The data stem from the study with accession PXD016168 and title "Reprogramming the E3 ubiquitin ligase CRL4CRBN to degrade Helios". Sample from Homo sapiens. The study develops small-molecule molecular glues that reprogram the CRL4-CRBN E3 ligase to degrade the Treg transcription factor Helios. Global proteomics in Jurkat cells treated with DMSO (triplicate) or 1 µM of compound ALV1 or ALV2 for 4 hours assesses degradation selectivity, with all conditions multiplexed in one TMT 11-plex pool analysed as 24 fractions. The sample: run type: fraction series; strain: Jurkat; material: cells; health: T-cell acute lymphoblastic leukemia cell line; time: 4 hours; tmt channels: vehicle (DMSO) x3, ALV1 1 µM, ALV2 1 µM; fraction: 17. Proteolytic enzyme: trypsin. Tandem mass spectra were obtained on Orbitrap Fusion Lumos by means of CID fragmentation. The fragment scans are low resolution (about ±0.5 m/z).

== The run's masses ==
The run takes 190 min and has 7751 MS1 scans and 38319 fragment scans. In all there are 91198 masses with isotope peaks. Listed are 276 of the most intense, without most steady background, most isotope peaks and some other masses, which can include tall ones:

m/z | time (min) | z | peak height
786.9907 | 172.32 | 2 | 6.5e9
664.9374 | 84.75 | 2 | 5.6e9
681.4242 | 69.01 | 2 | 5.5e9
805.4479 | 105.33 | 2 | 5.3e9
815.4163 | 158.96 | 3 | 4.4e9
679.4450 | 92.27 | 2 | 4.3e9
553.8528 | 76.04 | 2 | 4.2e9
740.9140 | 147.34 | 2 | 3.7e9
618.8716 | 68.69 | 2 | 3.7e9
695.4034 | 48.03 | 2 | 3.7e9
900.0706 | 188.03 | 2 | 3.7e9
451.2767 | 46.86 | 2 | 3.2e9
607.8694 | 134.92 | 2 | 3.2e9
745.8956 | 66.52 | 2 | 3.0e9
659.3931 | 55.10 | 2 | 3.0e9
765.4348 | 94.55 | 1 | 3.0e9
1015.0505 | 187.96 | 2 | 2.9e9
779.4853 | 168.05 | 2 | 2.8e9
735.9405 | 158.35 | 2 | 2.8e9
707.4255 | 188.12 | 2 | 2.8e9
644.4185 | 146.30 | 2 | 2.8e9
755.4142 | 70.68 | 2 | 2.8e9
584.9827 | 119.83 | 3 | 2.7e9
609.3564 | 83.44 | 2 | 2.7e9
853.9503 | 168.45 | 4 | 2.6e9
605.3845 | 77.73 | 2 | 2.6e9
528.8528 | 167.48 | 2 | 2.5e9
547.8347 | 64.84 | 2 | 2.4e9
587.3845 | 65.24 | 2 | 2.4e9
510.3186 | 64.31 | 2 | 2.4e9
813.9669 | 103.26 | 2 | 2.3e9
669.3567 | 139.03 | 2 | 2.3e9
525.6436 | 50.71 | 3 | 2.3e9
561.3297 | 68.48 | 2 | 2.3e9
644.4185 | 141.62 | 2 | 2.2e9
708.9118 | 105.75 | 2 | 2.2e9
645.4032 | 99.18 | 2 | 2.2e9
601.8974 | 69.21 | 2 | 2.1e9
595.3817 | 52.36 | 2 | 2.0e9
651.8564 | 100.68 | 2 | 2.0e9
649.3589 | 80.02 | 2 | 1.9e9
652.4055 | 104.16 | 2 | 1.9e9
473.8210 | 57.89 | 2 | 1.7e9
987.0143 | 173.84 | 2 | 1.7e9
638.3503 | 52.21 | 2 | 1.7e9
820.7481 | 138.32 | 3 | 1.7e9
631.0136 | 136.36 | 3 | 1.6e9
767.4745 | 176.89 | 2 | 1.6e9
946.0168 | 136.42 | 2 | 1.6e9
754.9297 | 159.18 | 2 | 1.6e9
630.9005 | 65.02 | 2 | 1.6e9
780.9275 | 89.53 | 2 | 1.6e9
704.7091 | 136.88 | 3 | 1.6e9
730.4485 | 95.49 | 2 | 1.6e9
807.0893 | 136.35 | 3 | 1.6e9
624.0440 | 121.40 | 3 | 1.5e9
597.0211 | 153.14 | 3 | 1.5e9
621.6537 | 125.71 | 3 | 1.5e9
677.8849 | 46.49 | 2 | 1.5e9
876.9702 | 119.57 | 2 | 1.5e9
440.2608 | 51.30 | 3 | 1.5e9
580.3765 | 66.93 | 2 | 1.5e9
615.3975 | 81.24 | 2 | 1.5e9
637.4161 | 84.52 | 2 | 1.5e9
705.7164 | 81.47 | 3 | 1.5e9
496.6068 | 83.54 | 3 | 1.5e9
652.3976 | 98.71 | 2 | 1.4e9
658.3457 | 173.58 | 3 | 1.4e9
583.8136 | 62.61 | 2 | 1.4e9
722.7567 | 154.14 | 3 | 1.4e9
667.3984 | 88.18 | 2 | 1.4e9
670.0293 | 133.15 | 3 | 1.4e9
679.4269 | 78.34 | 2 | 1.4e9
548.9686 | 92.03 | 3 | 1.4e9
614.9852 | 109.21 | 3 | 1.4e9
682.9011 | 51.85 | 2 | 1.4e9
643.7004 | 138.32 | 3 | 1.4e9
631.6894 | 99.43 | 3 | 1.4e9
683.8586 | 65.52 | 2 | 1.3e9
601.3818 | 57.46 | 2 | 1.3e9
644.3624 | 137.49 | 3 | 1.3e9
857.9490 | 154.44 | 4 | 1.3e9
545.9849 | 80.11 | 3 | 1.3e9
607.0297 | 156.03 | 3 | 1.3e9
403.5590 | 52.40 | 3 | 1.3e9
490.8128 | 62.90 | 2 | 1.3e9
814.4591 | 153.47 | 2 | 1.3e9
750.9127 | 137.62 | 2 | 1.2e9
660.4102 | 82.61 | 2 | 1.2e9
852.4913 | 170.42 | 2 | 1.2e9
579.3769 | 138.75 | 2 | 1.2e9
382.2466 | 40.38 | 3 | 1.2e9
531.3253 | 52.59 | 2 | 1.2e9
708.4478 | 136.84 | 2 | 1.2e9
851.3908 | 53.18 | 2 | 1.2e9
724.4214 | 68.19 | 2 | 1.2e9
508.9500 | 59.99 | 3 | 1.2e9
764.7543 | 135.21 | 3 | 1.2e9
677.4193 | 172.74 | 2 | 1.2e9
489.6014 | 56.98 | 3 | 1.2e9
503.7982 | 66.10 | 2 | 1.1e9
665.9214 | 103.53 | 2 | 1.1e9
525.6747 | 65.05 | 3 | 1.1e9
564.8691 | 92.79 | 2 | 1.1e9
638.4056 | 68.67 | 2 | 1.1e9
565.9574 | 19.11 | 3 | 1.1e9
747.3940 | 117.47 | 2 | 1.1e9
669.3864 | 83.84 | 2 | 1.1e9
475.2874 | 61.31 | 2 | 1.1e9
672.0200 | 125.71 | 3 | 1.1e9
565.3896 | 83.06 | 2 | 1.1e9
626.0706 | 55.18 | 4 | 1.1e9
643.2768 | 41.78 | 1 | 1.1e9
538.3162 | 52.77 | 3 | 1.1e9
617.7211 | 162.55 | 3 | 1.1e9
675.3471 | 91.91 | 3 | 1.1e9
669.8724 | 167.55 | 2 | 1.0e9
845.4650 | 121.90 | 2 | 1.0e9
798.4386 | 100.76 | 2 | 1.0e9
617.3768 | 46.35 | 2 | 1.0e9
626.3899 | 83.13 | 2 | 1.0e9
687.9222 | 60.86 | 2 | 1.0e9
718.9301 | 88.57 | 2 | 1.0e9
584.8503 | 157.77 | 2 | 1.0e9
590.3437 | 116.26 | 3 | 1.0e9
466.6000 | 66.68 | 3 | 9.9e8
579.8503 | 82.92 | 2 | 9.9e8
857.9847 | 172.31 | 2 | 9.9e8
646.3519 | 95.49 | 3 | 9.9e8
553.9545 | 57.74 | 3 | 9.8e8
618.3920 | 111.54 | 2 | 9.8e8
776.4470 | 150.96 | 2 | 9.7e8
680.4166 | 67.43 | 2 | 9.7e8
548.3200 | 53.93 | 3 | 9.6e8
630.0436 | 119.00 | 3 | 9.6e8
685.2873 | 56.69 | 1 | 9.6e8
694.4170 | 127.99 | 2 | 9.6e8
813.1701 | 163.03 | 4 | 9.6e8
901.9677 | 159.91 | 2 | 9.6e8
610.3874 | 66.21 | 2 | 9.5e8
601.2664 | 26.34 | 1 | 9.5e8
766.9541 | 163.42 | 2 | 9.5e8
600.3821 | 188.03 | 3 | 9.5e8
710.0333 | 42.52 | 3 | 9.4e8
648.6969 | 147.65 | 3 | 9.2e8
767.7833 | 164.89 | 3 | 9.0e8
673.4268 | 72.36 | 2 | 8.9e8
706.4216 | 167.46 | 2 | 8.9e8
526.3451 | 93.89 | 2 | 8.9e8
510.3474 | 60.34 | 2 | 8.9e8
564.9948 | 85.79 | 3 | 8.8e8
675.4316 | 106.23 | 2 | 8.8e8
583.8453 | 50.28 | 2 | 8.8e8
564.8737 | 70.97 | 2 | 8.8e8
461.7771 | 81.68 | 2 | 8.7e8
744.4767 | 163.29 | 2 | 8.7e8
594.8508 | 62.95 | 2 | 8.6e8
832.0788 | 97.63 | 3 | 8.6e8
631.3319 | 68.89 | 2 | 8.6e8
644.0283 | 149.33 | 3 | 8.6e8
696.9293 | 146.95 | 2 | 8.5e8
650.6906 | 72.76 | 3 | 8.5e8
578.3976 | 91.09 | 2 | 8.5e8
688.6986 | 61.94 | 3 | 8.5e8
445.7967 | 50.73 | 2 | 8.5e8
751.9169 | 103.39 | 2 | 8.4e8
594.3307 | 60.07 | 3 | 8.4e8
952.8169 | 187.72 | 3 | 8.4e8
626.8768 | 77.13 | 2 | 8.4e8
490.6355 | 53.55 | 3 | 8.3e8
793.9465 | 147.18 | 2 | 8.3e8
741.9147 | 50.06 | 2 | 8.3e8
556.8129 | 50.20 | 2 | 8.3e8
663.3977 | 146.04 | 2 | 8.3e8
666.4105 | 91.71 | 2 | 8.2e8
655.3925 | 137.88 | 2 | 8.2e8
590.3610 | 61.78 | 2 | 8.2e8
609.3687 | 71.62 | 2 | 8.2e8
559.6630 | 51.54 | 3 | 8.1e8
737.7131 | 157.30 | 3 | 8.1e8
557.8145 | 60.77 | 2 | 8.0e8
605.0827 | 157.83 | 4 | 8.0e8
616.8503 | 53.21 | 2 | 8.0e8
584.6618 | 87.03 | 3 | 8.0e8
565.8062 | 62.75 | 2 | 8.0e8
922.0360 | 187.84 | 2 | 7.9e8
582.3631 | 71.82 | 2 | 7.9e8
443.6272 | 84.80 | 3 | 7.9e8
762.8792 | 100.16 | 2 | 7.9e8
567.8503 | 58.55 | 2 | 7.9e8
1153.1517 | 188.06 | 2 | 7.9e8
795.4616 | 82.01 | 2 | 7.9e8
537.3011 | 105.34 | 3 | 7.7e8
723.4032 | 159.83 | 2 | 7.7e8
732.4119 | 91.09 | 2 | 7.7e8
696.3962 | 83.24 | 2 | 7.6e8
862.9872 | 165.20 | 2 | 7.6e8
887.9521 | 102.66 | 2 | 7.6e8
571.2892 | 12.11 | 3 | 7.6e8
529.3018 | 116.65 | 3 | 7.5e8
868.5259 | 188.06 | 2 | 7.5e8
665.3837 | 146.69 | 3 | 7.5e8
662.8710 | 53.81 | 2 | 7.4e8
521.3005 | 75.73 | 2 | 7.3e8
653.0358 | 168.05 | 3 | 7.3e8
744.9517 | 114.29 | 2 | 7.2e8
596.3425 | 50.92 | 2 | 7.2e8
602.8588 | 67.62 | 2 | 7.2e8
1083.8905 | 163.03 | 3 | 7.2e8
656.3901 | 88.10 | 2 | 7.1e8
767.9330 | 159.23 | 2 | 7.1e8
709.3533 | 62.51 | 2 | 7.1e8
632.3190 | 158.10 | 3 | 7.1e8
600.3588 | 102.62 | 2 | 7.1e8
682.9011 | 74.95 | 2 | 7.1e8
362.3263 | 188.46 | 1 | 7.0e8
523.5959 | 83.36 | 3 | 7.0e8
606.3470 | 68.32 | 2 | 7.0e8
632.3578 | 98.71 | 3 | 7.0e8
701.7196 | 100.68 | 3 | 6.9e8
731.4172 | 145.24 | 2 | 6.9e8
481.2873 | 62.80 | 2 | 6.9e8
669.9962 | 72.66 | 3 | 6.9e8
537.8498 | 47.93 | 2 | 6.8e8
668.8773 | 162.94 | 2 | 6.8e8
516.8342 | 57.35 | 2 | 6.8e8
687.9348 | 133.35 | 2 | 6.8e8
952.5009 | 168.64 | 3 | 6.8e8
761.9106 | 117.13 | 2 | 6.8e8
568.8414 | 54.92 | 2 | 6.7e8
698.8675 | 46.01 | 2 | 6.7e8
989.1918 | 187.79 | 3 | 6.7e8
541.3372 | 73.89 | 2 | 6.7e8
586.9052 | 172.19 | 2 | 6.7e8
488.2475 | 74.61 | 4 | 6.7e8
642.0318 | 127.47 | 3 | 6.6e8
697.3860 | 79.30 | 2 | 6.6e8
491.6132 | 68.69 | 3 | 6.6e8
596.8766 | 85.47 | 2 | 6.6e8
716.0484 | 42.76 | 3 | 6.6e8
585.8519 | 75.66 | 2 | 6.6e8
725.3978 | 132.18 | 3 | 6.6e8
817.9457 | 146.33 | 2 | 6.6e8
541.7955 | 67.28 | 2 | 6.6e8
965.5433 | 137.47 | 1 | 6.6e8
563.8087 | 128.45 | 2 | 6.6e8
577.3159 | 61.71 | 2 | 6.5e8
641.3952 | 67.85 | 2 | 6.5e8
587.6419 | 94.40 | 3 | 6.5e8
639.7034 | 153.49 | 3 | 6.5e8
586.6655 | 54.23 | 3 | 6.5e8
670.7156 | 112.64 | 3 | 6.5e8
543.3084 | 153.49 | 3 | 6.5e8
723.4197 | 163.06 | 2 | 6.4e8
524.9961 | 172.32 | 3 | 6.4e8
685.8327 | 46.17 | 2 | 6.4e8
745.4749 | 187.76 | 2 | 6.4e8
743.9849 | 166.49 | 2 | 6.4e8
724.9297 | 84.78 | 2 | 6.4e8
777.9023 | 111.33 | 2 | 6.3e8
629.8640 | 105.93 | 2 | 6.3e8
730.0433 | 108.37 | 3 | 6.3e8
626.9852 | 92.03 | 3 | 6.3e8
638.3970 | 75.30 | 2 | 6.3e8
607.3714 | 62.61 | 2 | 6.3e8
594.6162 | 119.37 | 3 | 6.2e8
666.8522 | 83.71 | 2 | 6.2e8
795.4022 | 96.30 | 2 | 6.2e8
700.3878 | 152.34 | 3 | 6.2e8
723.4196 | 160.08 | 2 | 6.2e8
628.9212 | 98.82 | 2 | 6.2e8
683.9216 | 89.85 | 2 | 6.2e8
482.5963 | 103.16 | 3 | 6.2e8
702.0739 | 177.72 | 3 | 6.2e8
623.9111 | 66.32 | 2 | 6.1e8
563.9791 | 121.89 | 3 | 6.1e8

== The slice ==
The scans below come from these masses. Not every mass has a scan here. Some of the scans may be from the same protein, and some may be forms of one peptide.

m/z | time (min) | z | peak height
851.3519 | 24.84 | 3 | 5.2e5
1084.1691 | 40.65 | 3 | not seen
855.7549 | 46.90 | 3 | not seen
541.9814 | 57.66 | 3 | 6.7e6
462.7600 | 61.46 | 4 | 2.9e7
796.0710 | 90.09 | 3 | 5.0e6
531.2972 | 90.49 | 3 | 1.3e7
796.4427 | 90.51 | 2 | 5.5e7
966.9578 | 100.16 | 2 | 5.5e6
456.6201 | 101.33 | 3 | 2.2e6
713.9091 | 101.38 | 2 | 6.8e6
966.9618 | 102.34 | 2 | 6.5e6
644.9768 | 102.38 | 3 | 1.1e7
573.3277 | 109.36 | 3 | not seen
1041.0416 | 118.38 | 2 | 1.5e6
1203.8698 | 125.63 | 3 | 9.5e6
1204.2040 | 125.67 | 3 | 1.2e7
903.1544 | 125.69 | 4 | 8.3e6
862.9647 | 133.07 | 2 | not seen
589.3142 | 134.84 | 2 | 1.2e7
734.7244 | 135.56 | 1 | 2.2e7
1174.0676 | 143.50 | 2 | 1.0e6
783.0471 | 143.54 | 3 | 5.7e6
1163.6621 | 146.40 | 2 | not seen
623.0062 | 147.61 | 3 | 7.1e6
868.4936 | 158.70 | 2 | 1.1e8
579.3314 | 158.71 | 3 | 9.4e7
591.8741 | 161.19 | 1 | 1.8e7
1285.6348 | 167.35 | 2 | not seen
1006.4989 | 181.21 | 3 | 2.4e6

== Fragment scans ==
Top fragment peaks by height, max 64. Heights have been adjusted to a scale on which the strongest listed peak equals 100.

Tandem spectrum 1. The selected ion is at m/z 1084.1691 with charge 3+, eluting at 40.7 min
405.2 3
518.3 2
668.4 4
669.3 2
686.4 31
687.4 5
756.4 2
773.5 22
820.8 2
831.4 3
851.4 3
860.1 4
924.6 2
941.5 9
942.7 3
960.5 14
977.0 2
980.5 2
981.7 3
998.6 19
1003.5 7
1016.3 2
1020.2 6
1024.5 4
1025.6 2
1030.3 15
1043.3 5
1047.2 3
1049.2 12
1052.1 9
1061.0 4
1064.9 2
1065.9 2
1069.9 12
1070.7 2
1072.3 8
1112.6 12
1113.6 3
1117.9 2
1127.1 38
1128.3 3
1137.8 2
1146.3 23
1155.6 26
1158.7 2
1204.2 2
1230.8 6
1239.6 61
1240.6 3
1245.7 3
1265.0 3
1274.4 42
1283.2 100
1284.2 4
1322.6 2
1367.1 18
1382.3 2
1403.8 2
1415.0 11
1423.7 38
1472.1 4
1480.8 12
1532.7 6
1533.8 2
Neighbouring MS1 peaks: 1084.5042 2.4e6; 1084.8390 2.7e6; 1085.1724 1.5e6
Match: (tmt)-EQAEGSEPTSGTEGPEHSVNGPASPALNQGS
Posterior probability: 0.99
From: Receptor-type tyrosine-protein phosphatase C (PTPRC, P08575)
Peak assignments:
1239.6	b23(2+)
1127.1	b20(2+)
1423.7	b27(2+)
686.4	y7
1155.6	b21(2+)
1146.3	y24(2+)
773.5	y8
998.6	y11
1367.1	b26(2+)
960.5	b7
1480.8	b28(2+)
1112.6	y12
1069.9	b19(2+)
1415.0	b27-H2O(2+) or b27-NH3(2+)
941.5	y10
1003.5	y21(2+)
1532.7	b13
860.1	y18(2+)
668.4	y7-H2O
1061.0	b19-H2O(2+)
1245.7	b10
405.2	y4
1113.6	y12 13C
1047.2	y22(2+)
942.7	y10 13C
1204.2	b22(2+)
977.0	b17(2+)
756.4	y8-NH3
1158.7	b9
1403.8	b12
1533.8	b13 13C
669.3	y7-H2O 13C
518.3	y5

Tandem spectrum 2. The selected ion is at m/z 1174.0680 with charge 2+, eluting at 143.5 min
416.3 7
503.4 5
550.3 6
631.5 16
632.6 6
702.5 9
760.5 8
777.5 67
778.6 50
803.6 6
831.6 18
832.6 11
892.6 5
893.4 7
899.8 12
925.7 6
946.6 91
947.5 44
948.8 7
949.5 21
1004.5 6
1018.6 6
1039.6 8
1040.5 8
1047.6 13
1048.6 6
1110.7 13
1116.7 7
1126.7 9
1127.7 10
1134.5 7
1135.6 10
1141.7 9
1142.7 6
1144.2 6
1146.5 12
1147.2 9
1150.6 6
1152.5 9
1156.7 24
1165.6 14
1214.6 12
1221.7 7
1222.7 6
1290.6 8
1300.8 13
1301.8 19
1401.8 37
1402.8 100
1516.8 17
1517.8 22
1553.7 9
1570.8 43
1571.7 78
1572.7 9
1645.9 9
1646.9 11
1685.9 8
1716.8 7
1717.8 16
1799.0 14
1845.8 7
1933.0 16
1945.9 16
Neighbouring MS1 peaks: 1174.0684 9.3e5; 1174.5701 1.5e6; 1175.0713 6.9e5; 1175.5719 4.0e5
Match: (tmt)-VSSQAEDTSSSFDNLFIDR
Posterior probability: 0.99
From: DNA-directed RNA polymerase II subunit GRINL1A (POLR2M, P0CAP2)
Peak assignments:
946.6	b7
777.5	y6
947.5	b7 13C
1570.8	b13
1401.8	y12
831.6	b6
1516.8	y13
631.5	b4
1300.8	y11
1047.6	b8
832.6	b6 13C
1646.9	y14 13C
702.5	b5
1553.7	b13-NH3
1645.9	y14
1126.7	y9
1039.6	y8
1290.6	b11-H2O
760.5	y6-NH3
1221.7	b10
1116.7	b9-H2O
1134.5	b9
416.3	b2
1716.8	y15
550.3	y4
632.6	b4 13C
803.6	a6
1222.7	b10 13C
1048.6	b8 13C
892.6	y7
503.4	b3

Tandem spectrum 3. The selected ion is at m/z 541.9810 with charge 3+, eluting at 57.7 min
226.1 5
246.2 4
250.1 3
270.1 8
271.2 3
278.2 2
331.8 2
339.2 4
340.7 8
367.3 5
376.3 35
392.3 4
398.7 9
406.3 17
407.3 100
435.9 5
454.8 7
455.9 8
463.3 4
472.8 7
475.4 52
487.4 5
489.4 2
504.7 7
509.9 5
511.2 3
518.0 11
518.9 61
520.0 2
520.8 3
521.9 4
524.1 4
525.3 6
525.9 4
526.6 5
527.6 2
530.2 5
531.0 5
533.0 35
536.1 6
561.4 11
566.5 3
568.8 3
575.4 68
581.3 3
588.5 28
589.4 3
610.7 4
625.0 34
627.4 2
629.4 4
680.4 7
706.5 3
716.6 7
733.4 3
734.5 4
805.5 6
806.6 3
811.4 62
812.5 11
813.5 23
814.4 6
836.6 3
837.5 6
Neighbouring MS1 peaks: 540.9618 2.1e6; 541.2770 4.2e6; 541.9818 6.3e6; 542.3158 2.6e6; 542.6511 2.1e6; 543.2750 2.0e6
Match: (tmt)-HPSEMPQLVK(tmt)
Posterior probability: 0.99
From: Elongation factor-like GTPase 1 (EFL1, Q7Z2Z2)
Peak assignments:
407.3	y5(2+)
575.4	b8(2+)
811.4	b5
518.9	b7(2+)
475.4	y2
376.3	y1
625.0	b9(2+)
588.5	y3
813.5	y5
406.3	b5(2+)
812.5	b5 13C
680.4	b4
716.6	y4
814.4	y5 13C
367.3	b1
339.2	a1
629.4	y9(2+)
589.4	y3 13C

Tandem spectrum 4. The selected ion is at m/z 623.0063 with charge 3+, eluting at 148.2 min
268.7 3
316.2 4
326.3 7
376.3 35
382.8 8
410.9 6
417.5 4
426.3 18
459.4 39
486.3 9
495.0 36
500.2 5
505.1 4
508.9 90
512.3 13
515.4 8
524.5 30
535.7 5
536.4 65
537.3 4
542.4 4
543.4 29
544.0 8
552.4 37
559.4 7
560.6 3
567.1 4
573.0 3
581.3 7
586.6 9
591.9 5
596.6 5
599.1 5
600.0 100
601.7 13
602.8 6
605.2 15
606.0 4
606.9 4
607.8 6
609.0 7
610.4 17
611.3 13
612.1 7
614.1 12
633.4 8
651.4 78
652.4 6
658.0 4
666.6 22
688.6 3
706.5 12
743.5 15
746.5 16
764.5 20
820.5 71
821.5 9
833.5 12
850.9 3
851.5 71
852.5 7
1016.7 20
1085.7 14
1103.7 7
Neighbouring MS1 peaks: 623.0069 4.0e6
Match: (tmt)-SELFNPVSLDC(cam)K(tmt)
Posterior probability: 0.99
From: DNA-directed RNA polymerase II subunit GRINL1A (POLR2M, P0CAP2)
Peak assignments:
600.0	b9-H2O(2+)
508.9	b7(2+)
651.4	y3
851.5	y5
820.5	b5
536.4	y2
459.4	b6(2+)
552.4	b8(2+)
376.3	y1
524.5	y7(2+)
543.4	b8-H2O(2+)
666.6	b10(2+)
1016.7	b7
764.5	y4
426.3	y5(2+)
746.5	b11(2+) or y4-H2O
1085.7	b8-H2O
706.5	b4
833.5	y5-H2O
821.5	b5 13C
515.4	y7-H2O(2+)
633.4	y3-H2O
382.8	y4(2+)
852.5	y5 13C
559.4	b3
609.0	b9(2+)
581.3	y8(2+)
1103.7	b8
326.3	y3(2+)
652.4	y3 13C
537.3	y2 13C
268.7	y2(2+)

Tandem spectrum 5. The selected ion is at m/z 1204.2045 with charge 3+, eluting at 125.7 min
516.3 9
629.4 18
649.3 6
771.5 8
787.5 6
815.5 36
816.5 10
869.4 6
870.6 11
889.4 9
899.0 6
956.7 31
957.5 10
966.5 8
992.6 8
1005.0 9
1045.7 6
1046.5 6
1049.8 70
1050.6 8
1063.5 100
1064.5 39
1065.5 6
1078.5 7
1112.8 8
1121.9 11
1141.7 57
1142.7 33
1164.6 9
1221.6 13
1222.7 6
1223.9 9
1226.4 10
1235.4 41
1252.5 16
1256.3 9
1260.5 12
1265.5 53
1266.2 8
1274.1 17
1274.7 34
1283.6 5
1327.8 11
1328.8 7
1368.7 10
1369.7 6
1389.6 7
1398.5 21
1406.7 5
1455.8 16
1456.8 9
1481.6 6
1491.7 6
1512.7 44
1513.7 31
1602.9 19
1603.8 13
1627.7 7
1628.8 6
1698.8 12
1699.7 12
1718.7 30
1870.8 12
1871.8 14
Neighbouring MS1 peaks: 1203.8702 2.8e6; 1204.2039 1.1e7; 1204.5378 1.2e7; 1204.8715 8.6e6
Match: (tmt)-TGQIWPN(deam)DGEGAFHGDADGSFGTPPGYGC(cam)AADR
Posterior probability: 0.85
Could also be: anything else - 0.15
From: Breakpoint cluster region protein (BCR, P11274)
Peak assignments:
1063.5	y10
1049.8	b18(2+)
1512.7	y15
1235.4	y25(2+)
1064.5	y10 13C
815.5	b5
1274.7	b23(2+)
956.7	b16(2+)
1513.7	y15 13C
1718.7	b32(2+)
1398.5	y28(2+)
629.4	b4
1455.8	y14
1871.8	y19 13C
1221.6	y12
1870.8	y19
1698.8	y17
1699.7	y17 13C
1121.9	b20(2+)
1368.7	y13
816.5	b5 13C
1223.9	b22(2+)
1164.6	y11
516.3	b3
966.5	y9
992.6	b17(2+)
1389.6	y28-H2O(2+)
1627.7	y16
869.4	y8
1369.7	y13 13C
1491.7	y29(2+)
1481.6	b27(2+)
649.3	y6
1045.7	y10-H2O
787.5	a5
1222.7	y12 13C
1628.8	y16 13C
1283.6	y26-H2O(2+)

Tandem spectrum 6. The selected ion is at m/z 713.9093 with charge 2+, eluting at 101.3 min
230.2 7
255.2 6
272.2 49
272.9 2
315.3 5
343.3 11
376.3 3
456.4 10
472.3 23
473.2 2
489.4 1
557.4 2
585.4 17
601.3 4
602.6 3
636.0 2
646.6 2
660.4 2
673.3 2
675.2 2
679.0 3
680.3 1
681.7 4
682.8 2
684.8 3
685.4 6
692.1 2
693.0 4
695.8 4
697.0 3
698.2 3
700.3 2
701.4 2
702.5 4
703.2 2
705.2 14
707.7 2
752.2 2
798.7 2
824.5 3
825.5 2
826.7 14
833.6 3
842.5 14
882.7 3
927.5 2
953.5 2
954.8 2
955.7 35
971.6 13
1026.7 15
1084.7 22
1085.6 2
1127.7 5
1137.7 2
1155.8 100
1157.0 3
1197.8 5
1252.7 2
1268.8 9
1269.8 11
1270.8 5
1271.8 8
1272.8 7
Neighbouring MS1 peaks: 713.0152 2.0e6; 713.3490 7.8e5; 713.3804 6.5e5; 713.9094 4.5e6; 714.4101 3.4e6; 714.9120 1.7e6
Match: (tmt)-LLEQIEAEPR
Posterior probability: 0.99
From: Cullin-associated NEDD8-dissociated protein 2 (CAND2, O75155)
Peak assignments:
1155.8	b8
272.2	y2
955.7	b6
472.3	y4
1084.7	y9
585.4	b3
1026.7	b7
705.2	precursor-H2O(2+)
826.7	b5
842.5	y7
971.6	y8
343.3	b1
456.4	b2
255.2	y2-NH3
1127.7	a8
315.3	a1
601.3	y5
824.5	y7-H2O
1085.6	y9 13C
1137.7	b8-H2O
473.2	y4 13C

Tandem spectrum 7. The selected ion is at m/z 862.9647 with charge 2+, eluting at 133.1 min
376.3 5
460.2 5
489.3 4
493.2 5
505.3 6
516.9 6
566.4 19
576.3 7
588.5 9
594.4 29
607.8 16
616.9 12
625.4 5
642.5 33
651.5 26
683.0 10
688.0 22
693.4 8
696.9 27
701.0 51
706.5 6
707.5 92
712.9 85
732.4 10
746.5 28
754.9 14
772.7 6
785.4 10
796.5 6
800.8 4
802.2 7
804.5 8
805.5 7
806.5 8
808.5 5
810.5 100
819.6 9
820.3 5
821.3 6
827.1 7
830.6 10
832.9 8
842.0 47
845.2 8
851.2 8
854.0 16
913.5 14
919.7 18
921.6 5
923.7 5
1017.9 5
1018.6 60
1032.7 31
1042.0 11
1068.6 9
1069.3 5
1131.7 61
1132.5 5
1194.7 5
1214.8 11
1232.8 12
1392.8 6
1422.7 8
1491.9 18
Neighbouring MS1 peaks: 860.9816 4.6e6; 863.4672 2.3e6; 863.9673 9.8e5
Match: (tmt)-NHLLPDIVTC(cam)VQS
Posterior probability: 0.99
From: Cancer-related nucleoside-triphosphatase (NTPCR, Q9BSD7)
Peak assignments:
810.5	b12(2+)
707.5	b4
1131.7	y10
1018.6	y9
1032.7	b7
594.4	y5 or b3
746.5	b11(2+)
566.4	a3
919.7	b6
1491.9	b11
854.0	precursor-H2O(2+)
1232.8	b9
1214.8	b9-H2O
806.5	y7
693.4	y6
804.5	b5
1392.8	b10
516.9	b7(2+)
921.6	y8
493.2	y4

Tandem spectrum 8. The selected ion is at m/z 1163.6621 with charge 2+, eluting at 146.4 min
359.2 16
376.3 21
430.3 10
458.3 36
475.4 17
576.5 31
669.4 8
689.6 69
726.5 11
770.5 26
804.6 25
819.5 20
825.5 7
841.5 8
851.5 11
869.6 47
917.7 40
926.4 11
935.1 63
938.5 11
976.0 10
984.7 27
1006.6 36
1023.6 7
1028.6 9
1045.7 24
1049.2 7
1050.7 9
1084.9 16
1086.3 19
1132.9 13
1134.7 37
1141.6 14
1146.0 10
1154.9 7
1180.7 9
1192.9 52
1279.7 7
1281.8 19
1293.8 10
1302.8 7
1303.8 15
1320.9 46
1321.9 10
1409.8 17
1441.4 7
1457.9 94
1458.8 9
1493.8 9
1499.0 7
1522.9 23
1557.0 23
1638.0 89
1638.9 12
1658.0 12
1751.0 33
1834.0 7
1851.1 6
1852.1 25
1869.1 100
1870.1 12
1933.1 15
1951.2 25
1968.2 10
Match: (tmt)-EVPNTVHQFQLDITVK(tmt)
Posterior probability: 0.99
From: NADH dehydrogenase [ubiquinone] 1 alpha subcomplex subunit 6 (NDUFA6, P56556)
Peak assignments:
1869.1	y14
1457.9	y10
1638.0	b12
689.6	y4
935.1	y14(2+)
1192.9	y8
869.6	b6
1320.9	y9
917.7	y6
1134.7	b8
1006.6	b7
458.3	b2
1751.0	b13
576.5	y3
984.7	y15(2+)
770.5	b5
1951.2	b15 or y15-NH3
1852.1	b14 or y14-NH3
804.6	y5
1045.7	y7
1557.0	y11
1522.9	b11
376.3	y1
819.5	b12(2+)
1281.8	b9
1409.8	b10
475.4	y2
359.2	b1
1303.8	y9-NH3
1933.1	b15-H2O
1658.0	y12
1870.1	y14 13C
1638.9	b12 13C
851.5	b6-H2O
430.3	a2
1968.2	y15
1321.9	y9 13C
1028.6	y7-NH3
1458.8	y10 13C
669.4	b4
841.5	a6
1154.9	precursor-H2O(2+)
1302.8	y9-H2O
1834.0	b14-H2O
1851.1	y14-H2O

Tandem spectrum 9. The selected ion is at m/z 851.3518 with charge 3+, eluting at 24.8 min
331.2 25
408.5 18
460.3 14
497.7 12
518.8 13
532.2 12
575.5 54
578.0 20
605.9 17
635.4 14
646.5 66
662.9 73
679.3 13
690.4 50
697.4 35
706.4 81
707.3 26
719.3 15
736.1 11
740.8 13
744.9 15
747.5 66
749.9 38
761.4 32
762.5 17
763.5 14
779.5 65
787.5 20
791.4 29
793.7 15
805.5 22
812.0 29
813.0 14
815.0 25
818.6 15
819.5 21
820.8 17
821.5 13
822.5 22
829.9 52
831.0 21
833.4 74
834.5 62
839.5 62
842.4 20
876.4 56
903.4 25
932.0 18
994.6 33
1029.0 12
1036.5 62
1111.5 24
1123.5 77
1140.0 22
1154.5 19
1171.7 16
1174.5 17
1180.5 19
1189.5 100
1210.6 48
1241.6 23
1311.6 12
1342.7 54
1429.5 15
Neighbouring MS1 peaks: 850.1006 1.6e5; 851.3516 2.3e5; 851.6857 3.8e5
Match: (tmt)-ESSITSC(cam)C(cam)STSSC(cam)DADDEGVR
Posterior probability: 0.99
From: Leucine carboxyl methyltransferase 1 (LCMT1, Q9UIC8)
Peak assignments:
1189.5	b20(2+)
706.4	b11-H2O(2+)
1123.5	y10
662.9	b10-H2O(2+)
646.5	b4
747.5	b5
1036.5	y9
876.4	y8
575.5	y5
1342.7	b10
829.9	b13-H2O(2+)
690.4	y6
1210.6	y11
749.9	b12-H2O(2+)
994.6	b7
761.4	y7
903.4	y16(2+)
331.2	y3 or a1
1111.5	b18(2+)
1241.6	b9
1140.0	b19(2+)
578.0	b8(2+)
1154.5	b8
932.0	b15(2+)
762.5	y7 13C
605.9	y11(2+)
460.3	y4
518.8	y9(2+)
1311.6	y12

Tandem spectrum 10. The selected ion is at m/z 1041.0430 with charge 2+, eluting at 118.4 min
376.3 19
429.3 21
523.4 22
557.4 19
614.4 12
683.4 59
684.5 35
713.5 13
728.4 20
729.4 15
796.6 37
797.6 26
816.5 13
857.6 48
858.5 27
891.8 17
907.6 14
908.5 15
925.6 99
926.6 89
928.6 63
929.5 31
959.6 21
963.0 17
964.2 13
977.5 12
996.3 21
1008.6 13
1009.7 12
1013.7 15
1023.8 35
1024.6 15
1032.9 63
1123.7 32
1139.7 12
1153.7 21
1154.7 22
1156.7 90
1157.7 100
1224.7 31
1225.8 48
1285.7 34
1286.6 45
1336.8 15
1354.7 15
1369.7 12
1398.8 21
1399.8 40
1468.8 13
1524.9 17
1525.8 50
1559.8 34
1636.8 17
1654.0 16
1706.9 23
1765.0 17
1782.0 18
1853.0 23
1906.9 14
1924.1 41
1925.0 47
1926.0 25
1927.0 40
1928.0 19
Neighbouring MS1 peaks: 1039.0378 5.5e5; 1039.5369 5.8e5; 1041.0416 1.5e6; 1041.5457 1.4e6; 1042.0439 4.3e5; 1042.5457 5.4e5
Match: (tmt)-AQQGNEALDEIC(cam)FK(tmt)
Posterior probability: 0.99
From: Integrator complex subunit 8 (INTS8, Q75QN2)
Peak assignments:
925.6	y5
1156.7	b9
1032.9	precursor-NH3(2+)
928.6	b7
683.4	y3
857.6	b6
796.6	y4
684.5	y3 13C
1285.7	b10
1224.7	y8
929.5	b7 13C
858.5	b6 13C
523.4	y2
1153.7	y7
429.3	b2
1398.8	b11
728.4	b5
376.3	y1
557.4	b3
1524.9	y11
1336.8	y9-NH3
908.5	y5-NH3
907.6	y5-H2O
614.4	b4
1139.7	b9-NH3

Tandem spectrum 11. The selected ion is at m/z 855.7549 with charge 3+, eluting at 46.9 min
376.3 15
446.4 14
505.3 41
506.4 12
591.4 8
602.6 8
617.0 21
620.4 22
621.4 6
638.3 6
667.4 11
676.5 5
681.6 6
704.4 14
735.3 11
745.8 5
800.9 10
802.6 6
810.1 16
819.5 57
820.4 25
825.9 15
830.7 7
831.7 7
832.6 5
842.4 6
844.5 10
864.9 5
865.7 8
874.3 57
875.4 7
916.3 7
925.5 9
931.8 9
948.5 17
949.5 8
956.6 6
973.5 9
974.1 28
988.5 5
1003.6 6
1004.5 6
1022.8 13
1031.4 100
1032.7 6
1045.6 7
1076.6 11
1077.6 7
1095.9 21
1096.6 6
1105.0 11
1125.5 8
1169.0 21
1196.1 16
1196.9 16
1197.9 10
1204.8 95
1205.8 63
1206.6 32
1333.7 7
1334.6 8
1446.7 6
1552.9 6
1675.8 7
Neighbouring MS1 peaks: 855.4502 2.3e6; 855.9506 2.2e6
Match: (tmt)-SC(cam)NLDEQQELVERDDEK(tmt)
Posterior probability: 0.99
From: Receptor-type tyrosine-protein phosphatase C (PTPRC, P08575)
Peak assignments:
1031.4	b15(2+)
874.3	y12(2+)
819.5	b5
505.3	y2
820.4	b5 13C
620.4	y3
1095.9	b16(2+)
617.0	y8(2+)
948.5	b6
376.3	y1
446.4	y5(2+)
704.4	b4
506.4	y2 13C
667.4	b9(2+)
1076.6	b7
735.3	y4
973.5	b14(2+)
931.8	y13(2+)
949.5	b6 13C
591.4	b3
1125.5	y16(2+)
1077.6	b7 13C
1333.7	b9
621.4	y3 13C
681.6	y9(2+)
1446.7	b10
1003.6	y6-NH3
745.8	y10(2+)

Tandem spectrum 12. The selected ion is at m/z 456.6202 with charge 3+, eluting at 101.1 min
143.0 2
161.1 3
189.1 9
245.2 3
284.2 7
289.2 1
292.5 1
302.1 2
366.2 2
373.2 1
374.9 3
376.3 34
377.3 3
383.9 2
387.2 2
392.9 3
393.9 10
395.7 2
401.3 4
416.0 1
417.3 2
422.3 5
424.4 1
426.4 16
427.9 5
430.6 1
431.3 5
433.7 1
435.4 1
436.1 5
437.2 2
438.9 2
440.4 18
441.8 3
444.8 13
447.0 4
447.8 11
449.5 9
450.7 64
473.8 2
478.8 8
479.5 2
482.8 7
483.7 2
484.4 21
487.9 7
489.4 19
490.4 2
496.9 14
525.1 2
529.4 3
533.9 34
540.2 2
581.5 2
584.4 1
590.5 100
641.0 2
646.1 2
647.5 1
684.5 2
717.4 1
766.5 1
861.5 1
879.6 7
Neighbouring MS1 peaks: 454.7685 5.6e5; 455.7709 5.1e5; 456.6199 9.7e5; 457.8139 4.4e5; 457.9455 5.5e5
Match: STLVLHDLLK(tmt)
Posterior probability: 0.99
From: Breakpoint cluster region protein (BCR, P11274) (or a close relative)
Peak assignments:
590.5	y8(2+)
450.7	precursor-H2O(3+)
376.3	y1
533.9	y7(2+)
484.4	y6(2+)
489.4	y2
440.4	b8(2+)
496.9	b9(2+)
393.9	y8(3+)
189.1	b2
487.9	b9-H2O(2+)
284.2	b3-H2O
879.6	b8
431.3	b8-H2O(2+)
401.3	b4
245.2	y2(2+)
377.3	y1 13C
161.1	a2
374.9	b7-H2O(2+)
302.1	b3
490.4	y2 13C
766.5	b7

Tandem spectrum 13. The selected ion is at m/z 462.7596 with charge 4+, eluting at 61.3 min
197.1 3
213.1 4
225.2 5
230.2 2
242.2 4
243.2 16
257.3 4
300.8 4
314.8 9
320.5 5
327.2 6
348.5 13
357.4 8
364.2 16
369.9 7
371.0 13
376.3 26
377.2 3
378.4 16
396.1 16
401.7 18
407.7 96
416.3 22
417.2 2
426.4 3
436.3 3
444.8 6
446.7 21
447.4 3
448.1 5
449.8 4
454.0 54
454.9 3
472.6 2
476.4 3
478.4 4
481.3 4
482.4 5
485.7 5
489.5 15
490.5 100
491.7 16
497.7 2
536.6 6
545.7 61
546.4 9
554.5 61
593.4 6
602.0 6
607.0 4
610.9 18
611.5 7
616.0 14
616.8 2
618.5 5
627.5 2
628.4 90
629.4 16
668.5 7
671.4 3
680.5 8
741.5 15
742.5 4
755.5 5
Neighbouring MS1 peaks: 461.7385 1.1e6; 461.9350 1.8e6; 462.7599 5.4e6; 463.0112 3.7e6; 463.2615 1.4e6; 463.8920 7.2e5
Match: (tmt)-WPDLQSHHELK(tmt)
Posterior probability: 0.99
From: Mothers against decapentaplegic homolog 5 (SMAD5, Q99717) (or a close relative)
Peak assignments:
490.5	y6(2+)
407.7	y8(3+)
628.4	b3
554.5	y7(2+)
454.0	b9(3+)
376.3	y1
416.3	b1
610.9	y8(2+)
378.4	y4(2+)
629.4	b3 13C
489.5	y2
741.5	b4
616.0	b8(2+)
314.8	b3(2+)
668.5	y9(2+)
755.5	y4
618.5	y3
742.5	b4 13C
377.2	y1 13C
417.2	b1 13C

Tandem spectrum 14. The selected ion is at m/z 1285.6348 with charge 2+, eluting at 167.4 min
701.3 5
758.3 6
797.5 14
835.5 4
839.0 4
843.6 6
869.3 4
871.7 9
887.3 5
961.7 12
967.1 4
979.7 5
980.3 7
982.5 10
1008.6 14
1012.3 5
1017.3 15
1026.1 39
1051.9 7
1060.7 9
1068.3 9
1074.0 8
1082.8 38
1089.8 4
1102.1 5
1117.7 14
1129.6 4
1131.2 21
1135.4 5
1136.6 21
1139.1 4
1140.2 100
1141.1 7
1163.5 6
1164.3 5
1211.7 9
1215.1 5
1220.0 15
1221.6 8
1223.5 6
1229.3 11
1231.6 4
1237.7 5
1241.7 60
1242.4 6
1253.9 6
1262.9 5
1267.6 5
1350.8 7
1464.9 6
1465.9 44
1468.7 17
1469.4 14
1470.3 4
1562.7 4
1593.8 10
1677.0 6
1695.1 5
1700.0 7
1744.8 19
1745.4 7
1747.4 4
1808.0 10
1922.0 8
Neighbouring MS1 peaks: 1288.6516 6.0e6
Match: (tmt)-EENVGLHQTLDQTLNELN(deam)C(cam)I
Posterior probability: 0.90
Could also be: (tmt)-EENVGLHQTLDQTLN(deam)ELNC(cam)I - 0.05
Localization is not certain.
From: Tropomyosin alpha-4 chain (TPM4, P67936)
Peak assignments, assuming the first:
1140.2	b18(2+)
1465.9	b11
1026.1	b16(2+)
1082.8	b17(2+)
1136.6	b8
1131.2	b18-H2O(2+)
797.5	b12(2+)
1008.6	b7
961.7	b15(2+)
1808.0	b14
1593.8	b12
871.7	b6
1922.0	b15
1350.8	b10
1677.0	b13-H2O
758.3	b5
843.6	a6
701.3	b4
1237.7	b9
1562.7	y13

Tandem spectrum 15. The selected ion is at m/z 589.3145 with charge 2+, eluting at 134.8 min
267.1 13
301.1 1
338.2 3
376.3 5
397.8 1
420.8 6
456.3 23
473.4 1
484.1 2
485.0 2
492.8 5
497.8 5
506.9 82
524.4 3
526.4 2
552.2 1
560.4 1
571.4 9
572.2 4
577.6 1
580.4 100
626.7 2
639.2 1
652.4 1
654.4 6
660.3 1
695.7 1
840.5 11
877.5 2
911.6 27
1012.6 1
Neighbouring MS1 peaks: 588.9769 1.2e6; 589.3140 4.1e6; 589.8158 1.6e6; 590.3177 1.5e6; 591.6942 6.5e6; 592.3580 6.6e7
Match: (tmt)-APQQWATF
Posterior probability: 0.99
From: Large ribosomal subunit protein uL13m (MRPL13, Q9BYD1)
Peak assignments:
580.4	precursor-H2O(2+)
911.6	b6
267.1	y2
840.5	b5
654.4	b4
524.4	y4
338.2	y3
1012.6	b7

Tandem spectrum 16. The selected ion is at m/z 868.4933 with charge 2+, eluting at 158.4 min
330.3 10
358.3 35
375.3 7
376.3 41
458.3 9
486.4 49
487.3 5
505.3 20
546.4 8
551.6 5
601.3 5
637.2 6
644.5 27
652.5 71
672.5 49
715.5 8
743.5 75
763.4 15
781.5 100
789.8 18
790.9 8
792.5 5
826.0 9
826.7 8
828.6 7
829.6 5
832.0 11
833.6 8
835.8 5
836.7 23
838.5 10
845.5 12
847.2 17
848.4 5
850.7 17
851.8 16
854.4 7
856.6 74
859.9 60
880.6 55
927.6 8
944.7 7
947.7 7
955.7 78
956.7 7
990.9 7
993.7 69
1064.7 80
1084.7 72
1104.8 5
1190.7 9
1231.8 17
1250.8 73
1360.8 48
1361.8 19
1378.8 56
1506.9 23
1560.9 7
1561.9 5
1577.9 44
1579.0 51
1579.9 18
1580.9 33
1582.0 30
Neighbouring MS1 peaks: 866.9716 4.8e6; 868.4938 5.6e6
Match: (tmt)-QQWALVEFEK(tmt)
Posterior probability: 0.99
From: Selenocysteine-specific elongation factor (EEFSEC, P57772)
Peak assignments:
781.5	y4
1064.7	y7
955.7	b6
743.5	b4
856.6	b5
1250.8	y8
1084.7	b7
652.5	y3
993.7	y6
859.9	precursor-H2O(2+)
1378.8	y9
880.6	y5
672.5	b3
486.4	b2
1360.8	b9
376.3	y1
358.3	b1
644.5	a3
505.3	y2
1231.8	b8
763.4	y4-H2O
838.5	b5-H2O
330.3	a1
458.3	a2
715.5	a4
927.6	a6
956.7	b6 13C
828.6	a5

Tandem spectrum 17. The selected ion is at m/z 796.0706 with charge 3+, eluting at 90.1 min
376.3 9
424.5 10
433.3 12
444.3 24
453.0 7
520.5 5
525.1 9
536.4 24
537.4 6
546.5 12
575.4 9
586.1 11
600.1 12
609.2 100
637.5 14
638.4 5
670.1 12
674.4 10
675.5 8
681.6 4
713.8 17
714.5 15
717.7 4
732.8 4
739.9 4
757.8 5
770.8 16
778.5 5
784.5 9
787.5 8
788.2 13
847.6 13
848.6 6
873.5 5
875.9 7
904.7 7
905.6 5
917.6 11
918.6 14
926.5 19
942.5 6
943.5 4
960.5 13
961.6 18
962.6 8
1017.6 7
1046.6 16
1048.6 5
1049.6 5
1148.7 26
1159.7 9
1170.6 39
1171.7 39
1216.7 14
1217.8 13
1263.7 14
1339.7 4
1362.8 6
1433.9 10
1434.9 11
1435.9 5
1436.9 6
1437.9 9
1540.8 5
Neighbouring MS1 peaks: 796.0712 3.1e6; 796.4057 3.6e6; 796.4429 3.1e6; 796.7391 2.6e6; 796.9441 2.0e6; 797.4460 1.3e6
Match: (tmt)-SDPDGGDSPLPASGGPLTC(cam)K(tmt)
Posterior probability: 0.99
From: Zinc finger protein 687 (ZNF687, Q8N1G0)
Peak assignments:
609.2	y10(2+)
1170.6	b10
536.4	y2
961.6	y7
713.8	b13(2+) or y12(2+)
770.8	b15(2+)
637.5	y3
1216.7	y10
847.6	y5
960.5	b8
1217.8	y10 13C
600.1	y10-H2O(2+)
670.1	b12(2+)
586.1	b10(2+)
424.5	y5(2+)
525.1	y8(2+)
376.3	y1
962.6	y7 13C
453.0	y6(2+)
904.7	y6
848.6	y5 13C
942.5	b8-H2O
537.4	y2 13C
638.4	y3 13C
757.8	y13(2+)
873.5	b7
1048.6	y8
905.6	y6 13C

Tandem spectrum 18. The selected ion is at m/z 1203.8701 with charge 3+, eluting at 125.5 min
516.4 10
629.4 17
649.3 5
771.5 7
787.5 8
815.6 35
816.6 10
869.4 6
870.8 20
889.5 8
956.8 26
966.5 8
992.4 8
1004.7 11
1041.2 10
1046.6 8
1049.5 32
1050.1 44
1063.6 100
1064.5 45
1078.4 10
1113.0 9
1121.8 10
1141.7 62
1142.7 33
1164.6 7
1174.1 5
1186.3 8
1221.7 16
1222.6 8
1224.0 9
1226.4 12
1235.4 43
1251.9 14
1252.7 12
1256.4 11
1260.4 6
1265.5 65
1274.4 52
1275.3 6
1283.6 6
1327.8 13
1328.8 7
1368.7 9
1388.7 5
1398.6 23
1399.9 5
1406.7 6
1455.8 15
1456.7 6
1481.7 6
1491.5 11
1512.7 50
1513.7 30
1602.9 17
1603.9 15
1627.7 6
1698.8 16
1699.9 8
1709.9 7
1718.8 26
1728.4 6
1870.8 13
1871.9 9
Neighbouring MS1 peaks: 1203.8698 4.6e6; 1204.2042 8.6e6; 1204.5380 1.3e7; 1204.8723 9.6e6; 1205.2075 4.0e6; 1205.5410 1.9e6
Compared with scan 5, this peptide measures about 1.00 Da lighter. Recurring here: scan 5's y12, y13, y15, y16, y17, y19, y25(2+) and y29(2+).
Match: (tmt)-TGQIWPNDGEGAFHGDADGSFGTPPGYGC(cam)AADR
Posterior probability: 0.99
From: Breakpoint cluster region protein (BCR, P11274)
Peak assignments:
1063.6	y10
1141.7	b8
1274.4	b23(2+)
1512.7	y15
1064.5	y10 13C
1235.4	y25(2+)
815.6	b5
1142.7	b8 13C
1049.5	b18(2+)
1513.7	y15 13C
956.8	b16(2+)
870.8	b14(2+)
629.4	b4
1602.9	b13
1221.7	y12
1698.8	y17
1603.9	b13 13C
1455.8	b12 or y14
1870.8	y19
1327.8	b10
1226.4	y25-H2O(2+)
1004.7	y20(2+)
1491.5	y29(2+)
1121.8	b20(2+)
516.4	b3
816.6	b5 13C
1078.4	y21(2+) or b19(2+)
1871.9	y19 13C
1368.7	y13
1224.0	b22(2+)
966.5	y9
992.4	b17(2+)
1222.6	y12 13C
1186.3	b21-H2O(2+)
1699.9	y17 13C
1046.6	y10-NH3
1328.8	b10 13C
1164.6	y11
1627.7	y16
1283.6	y26-H2O(2+)
869.4	y8
649.3	y6
1399.9	b26(2+)

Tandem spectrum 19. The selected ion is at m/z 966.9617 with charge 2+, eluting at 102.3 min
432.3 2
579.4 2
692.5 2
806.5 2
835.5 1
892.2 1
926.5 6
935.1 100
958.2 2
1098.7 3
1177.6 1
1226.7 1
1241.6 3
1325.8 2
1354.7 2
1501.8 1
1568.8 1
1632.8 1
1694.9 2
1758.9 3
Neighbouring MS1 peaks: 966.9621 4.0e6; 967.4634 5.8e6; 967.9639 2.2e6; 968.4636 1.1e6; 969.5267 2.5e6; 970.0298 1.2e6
Match: (tmt)-AMFINYEQVNM(ox)GDR
Posterior probability: 0.99
From: Leucine carboxyl methyltransferase 1 (LCMT1, Q9UIC8)
Peak assignments:
1758.9	b13
1098.7	b7
1241.6	y10
579.4	b3
692.5	b4
1325.8	b9
806.5	b5
432.3	b2
1354.7	y11
1226.7	b8
1501.8	y12
1632.8	y13
1568.8	b11-H2O

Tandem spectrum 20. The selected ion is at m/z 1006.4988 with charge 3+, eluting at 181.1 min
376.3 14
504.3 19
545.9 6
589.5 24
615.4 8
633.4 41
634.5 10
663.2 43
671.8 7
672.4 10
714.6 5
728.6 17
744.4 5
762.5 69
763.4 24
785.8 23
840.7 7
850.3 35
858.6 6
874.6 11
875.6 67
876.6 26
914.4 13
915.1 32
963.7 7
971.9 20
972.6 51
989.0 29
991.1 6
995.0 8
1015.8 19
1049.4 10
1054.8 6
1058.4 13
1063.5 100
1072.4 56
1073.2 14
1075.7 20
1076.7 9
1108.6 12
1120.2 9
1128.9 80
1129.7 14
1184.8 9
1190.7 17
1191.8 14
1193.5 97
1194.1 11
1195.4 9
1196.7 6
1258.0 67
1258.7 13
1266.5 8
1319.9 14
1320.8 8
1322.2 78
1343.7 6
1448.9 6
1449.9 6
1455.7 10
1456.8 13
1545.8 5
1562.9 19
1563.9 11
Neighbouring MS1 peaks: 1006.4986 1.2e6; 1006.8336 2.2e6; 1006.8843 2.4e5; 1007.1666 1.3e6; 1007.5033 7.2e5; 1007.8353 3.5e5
Match: (tmt)-GTHFSDSFSFINEEDSLLEEQK(tmt)
Posterior probability: 0.99
From: Centrosomal P4.1-associated protein (CPAP, Q9HC77)
Peak assignments:
1193.5	b19(2+)
1128.9	b18(2+)
762.5	y4
1258.0	b20(2+)
875.6	y5
1072.4	b17(2+) or y16(2+)
633.4	y3
850.3	b13(2+)
876.6	y5 13C
763.4	y4 13C
785.8	b12(2+)
971.9	b15(2+)
1075.7	y7
1015.8	b16(2+)
1562.9	y11
504.3	y2
728.6	b11(2+)
1190.7	y8
376.3	y1
1319.9	y9
1191.8	y8 13C
914.4	b14(2+)
1108.6	b8
874.6	b6
1563.9	y11 13C
634.5	y3 13C
1455.7	b11
672.4	b4
1076.7	y7 13C
1320.8	y9 13C
615.4	y3-H2O
671.8	b10(2+)
1448.9	y10
858.6	y5-NH3
1449.9	y10 13C
744.4	y4-H2O
1545.8	y11-NH3

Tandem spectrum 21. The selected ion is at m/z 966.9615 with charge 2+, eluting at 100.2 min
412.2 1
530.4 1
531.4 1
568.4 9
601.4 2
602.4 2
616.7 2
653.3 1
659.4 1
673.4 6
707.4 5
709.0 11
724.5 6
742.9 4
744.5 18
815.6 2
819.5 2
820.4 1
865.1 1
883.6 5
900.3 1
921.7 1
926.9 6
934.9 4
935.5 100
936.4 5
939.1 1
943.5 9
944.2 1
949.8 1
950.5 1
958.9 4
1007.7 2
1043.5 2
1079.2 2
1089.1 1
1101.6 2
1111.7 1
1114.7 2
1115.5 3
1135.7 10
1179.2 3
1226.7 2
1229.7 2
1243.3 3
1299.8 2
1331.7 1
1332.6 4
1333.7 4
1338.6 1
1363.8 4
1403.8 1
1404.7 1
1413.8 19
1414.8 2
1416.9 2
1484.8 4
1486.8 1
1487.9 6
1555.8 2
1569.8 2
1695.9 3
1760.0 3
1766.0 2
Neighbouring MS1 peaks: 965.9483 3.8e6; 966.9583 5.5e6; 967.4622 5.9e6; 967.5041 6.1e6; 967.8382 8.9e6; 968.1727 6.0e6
Match: (tmt)-AM(ox)FINYEQVNMGDR
Posterior probability: 0.85
Could also be: anything else - 0.15
From: Leucine carboxyl methyltransferase 1 (LCMT1, Q9UIC8)
Peak assignments:
673.4	y6-H2O
1114.7	b7
819.5	y7
820.4	y7 13C

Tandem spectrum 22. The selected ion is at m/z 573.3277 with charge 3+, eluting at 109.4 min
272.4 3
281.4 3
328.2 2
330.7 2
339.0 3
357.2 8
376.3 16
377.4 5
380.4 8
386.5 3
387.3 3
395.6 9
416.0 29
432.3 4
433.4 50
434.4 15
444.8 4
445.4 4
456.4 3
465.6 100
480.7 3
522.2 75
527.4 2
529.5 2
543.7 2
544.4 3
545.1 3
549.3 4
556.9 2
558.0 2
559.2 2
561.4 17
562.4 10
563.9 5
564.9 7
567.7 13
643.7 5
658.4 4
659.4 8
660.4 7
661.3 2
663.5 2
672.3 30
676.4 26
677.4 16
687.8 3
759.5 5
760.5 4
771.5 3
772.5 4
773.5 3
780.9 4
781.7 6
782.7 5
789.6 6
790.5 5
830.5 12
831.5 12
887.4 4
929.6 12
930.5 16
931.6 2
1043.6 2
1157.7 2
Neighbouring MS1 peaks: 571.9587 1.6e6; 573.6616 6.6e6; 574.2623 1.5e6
Match: (tmt)-NANMVAVLDQGK(tmt)
Posterior probability: 0.99
From: ATP-binding cassette sub-family B member 10, mitochondrial (ABCB10, Q9NRK6)
Peak assignments:
465.6	b7(2+)
522.2	b8(2+)
433.4	y2
672.3	b11(2+)
416.0	b6(2+)
676.4	y4
561.4	y3
376.3	y1
434.4	y2 13C
567.7	precursor-H2O(3+)
929.6	b7
830.5	b6
395.6	y5(2+)
659.4	y4-NH3
789.6	y5
759.5	b5
377.4	y1 13C
444.8	y6(2+)
658.4	y4-H2O
772.5	y5-NH3
544.4	y3-NH3
771.5	y5-H2O
773.5	y5-NH3 13C
1157.7	b9

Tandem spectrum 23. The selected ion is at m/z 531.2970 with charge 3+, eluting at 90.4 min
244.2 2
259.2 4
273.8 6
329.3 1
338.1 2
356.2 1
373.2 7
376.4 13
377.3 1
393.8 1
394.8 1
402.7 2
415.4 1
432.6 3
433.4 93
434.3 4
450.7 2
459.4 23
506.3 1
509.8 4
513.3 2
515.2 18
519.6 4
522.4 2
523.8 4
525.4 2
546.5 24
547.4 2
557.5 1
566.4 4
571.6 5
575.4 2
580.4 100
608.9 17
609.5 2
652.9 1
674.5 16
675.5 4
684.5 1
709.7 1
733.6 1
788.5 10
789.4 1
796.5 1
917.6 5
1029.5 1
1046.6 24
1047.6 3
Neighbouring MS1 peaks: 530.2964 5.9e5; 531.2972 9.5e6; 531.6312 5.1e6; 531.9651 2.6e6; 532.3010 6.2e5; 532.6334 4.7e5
Match: (tmt)-VDMVNEEIGK(tmt)
Posterior probability: 0.99
From: Elongation factor-like GTPase 1 (EFL1, Q7Z2Z2)
Peak assignments:
580.4	b8(2+)
433.4	y2
1046.6	b7
546.5	y3
459.4	b6(2+)
515.2	b7-H2O(2+) or b7-NH3(2+)
608.9	b9(2+)
674.5	b4
376.4	y1
788.5	b5
273.8	y3(2+)
917.6	b6
571.6	b8-H2O(2+)
434.3	y2 13C
523.8	b7(2+)
1047.6	b7 13C
575.4	b3
789.4	b5 13C
377.3	y1 13C

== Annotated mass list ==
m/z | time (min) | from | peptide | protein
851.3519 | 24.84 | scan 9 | (tmt)-ESSITSC(cam)C(cam)STSSC(cam)DADDEGVR | LCMT1
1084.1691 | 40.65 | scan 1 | (tmt)-EQAEGSEPTSGTEGPEHSVNGPASPALNQGS | PTPRC
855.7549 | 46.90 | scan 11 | (tmt)-SC(cam)NLDEQQELVERDDEK(tmt) | PTPRC
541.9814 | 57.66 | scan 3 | (tmt)-HPSEMPQLVK(tmt) | EFL1
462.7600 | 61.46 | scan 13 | (tmt)-WPDLQSHHELK(tmt) | SMAD5 (or a close relative)
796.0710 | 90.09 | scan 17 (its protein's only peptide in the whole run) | (tmt)-SDPDGGDSPLPASGGPLTC(cam)K(tmt) | ZNF687 (rests on one peptide)
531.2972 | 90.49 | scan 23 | (tmt)-VDMVNEEIGK(tmt) | EFL1
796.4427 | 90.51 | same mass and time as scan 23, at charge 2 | (tmt)-VDMVNEEIGK(tmt) | EFL1
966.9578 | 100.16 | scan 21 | (tmt)-AM(ox)FINYEQVNMGDR | LCMT1
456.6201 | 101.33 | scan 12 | STLVLHDLLK(tmt) | BCR (or a close relative)
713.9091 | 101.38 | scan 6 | (tmt)-LLEQIEAEPR | CAND2
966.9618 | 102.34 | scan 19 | (tmt)-AMFINYEQVNM(ox)GDR | LCMT1
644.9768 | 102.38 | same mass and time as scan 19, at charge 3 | (tmt)-AMFINYEQVNM(ox)GDR | LCMT1
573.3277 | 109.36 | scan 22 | (tmt)-NANMVAVLDQGK(tmt) | ABCB10
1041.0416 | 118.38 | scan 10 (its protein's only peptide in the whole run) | (tmt)-AQQGNEALDEIC(cam)FK(tmt) | INTS8 (rests on one peptide)
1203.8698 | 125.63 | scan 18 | (tmt)-TGQIWPNDGEGAFHGDADGSFGTPPGYGC(cam)AADR | BCR
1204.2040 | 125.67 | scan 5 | (tmt)-TGQIWPN(deam)DGEGAFHGDADGSFGTPPGYGC(cam)AADR | BCR
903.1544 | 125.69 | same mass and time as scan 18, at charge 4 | (tmt)-TGQIWPNDGEGAFHGDADGSFGTPPGYGC(cam)AADR | BCR
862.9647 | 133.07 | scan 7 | (tmt)-NHLLPDIVTC(cam)VQS | NTPCR
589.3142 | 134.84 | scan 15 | (tmt)-APQQWATF | MRPL13
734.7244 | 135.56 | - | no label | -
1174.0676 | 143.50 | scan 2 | (tmt)-VSSQAEDTSSSFDNLFIDR | POLR2M
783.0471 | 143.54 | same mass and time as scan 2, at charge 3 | (tmt)-VSSQAEDTSSSFDNLFIDR | POLR2M
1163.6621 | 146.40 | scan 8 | (tmt)-EVPNTVHQFQLDITVK(tmt) | NDUFA6
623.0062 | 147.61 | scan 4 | (tmt)-SELFNPVSLDC(cam)K(tmt) | POLR2M
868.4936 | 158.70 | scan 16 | (tmt)-QQWALVEFEK(tmt) | EEFSEC
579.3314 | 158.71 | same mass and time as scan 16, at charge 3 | (tmt)-QQWALVEFEK(tmt) | EEFSEC
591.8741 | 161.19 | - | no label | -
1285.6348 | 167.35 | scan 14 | (tmt)-EENVGLHQTLDQTLNELN(deam)C(cam)I (site uncertain) | TPM4
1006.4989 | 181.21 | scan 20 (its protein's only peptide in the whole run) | (tmt)-GTHFSDSFSFINEEDSLLEEQK(tmt) | CPAP (rests on one peptide)

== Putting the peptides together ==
- Scans 1 and 11: 2 peptides of Receptor-type tyrosine-protein phosphatase C (PTPRC, P08575). These scans cover residues 609-625 and 1276-1306 of its 1306 residues.
- Scans 2 and 4: 2 peptides of DNA-directed RNA polymerase II subunit GRINL1A (POLR2M, P0CAP2). These scans cover residues 72-83 and 177-195 of its 368 residues.
- Scans 3 and 23: 2 peptides of Elongation factor-like GTPase 1 (EFL1, Q7Z2Z2). These scans cover residues 626-635 and 702-711 of its 1120 residues.
- Scans 5, 12 and 18: 2 peptides of Breakpoint cluster region protein (BCR, P11274). These scans cover residues 410-442 and 653-662 of its 1271 residues. 1 of the peptides could also come from a close relative.
- Scans 9, 19 and 21: 2 peptides of Leucine carboxyl methyltransferase 1 (LCMT1, Q9UIC8). These scans cover residues 7-27 and 223-236 of its 334 residues.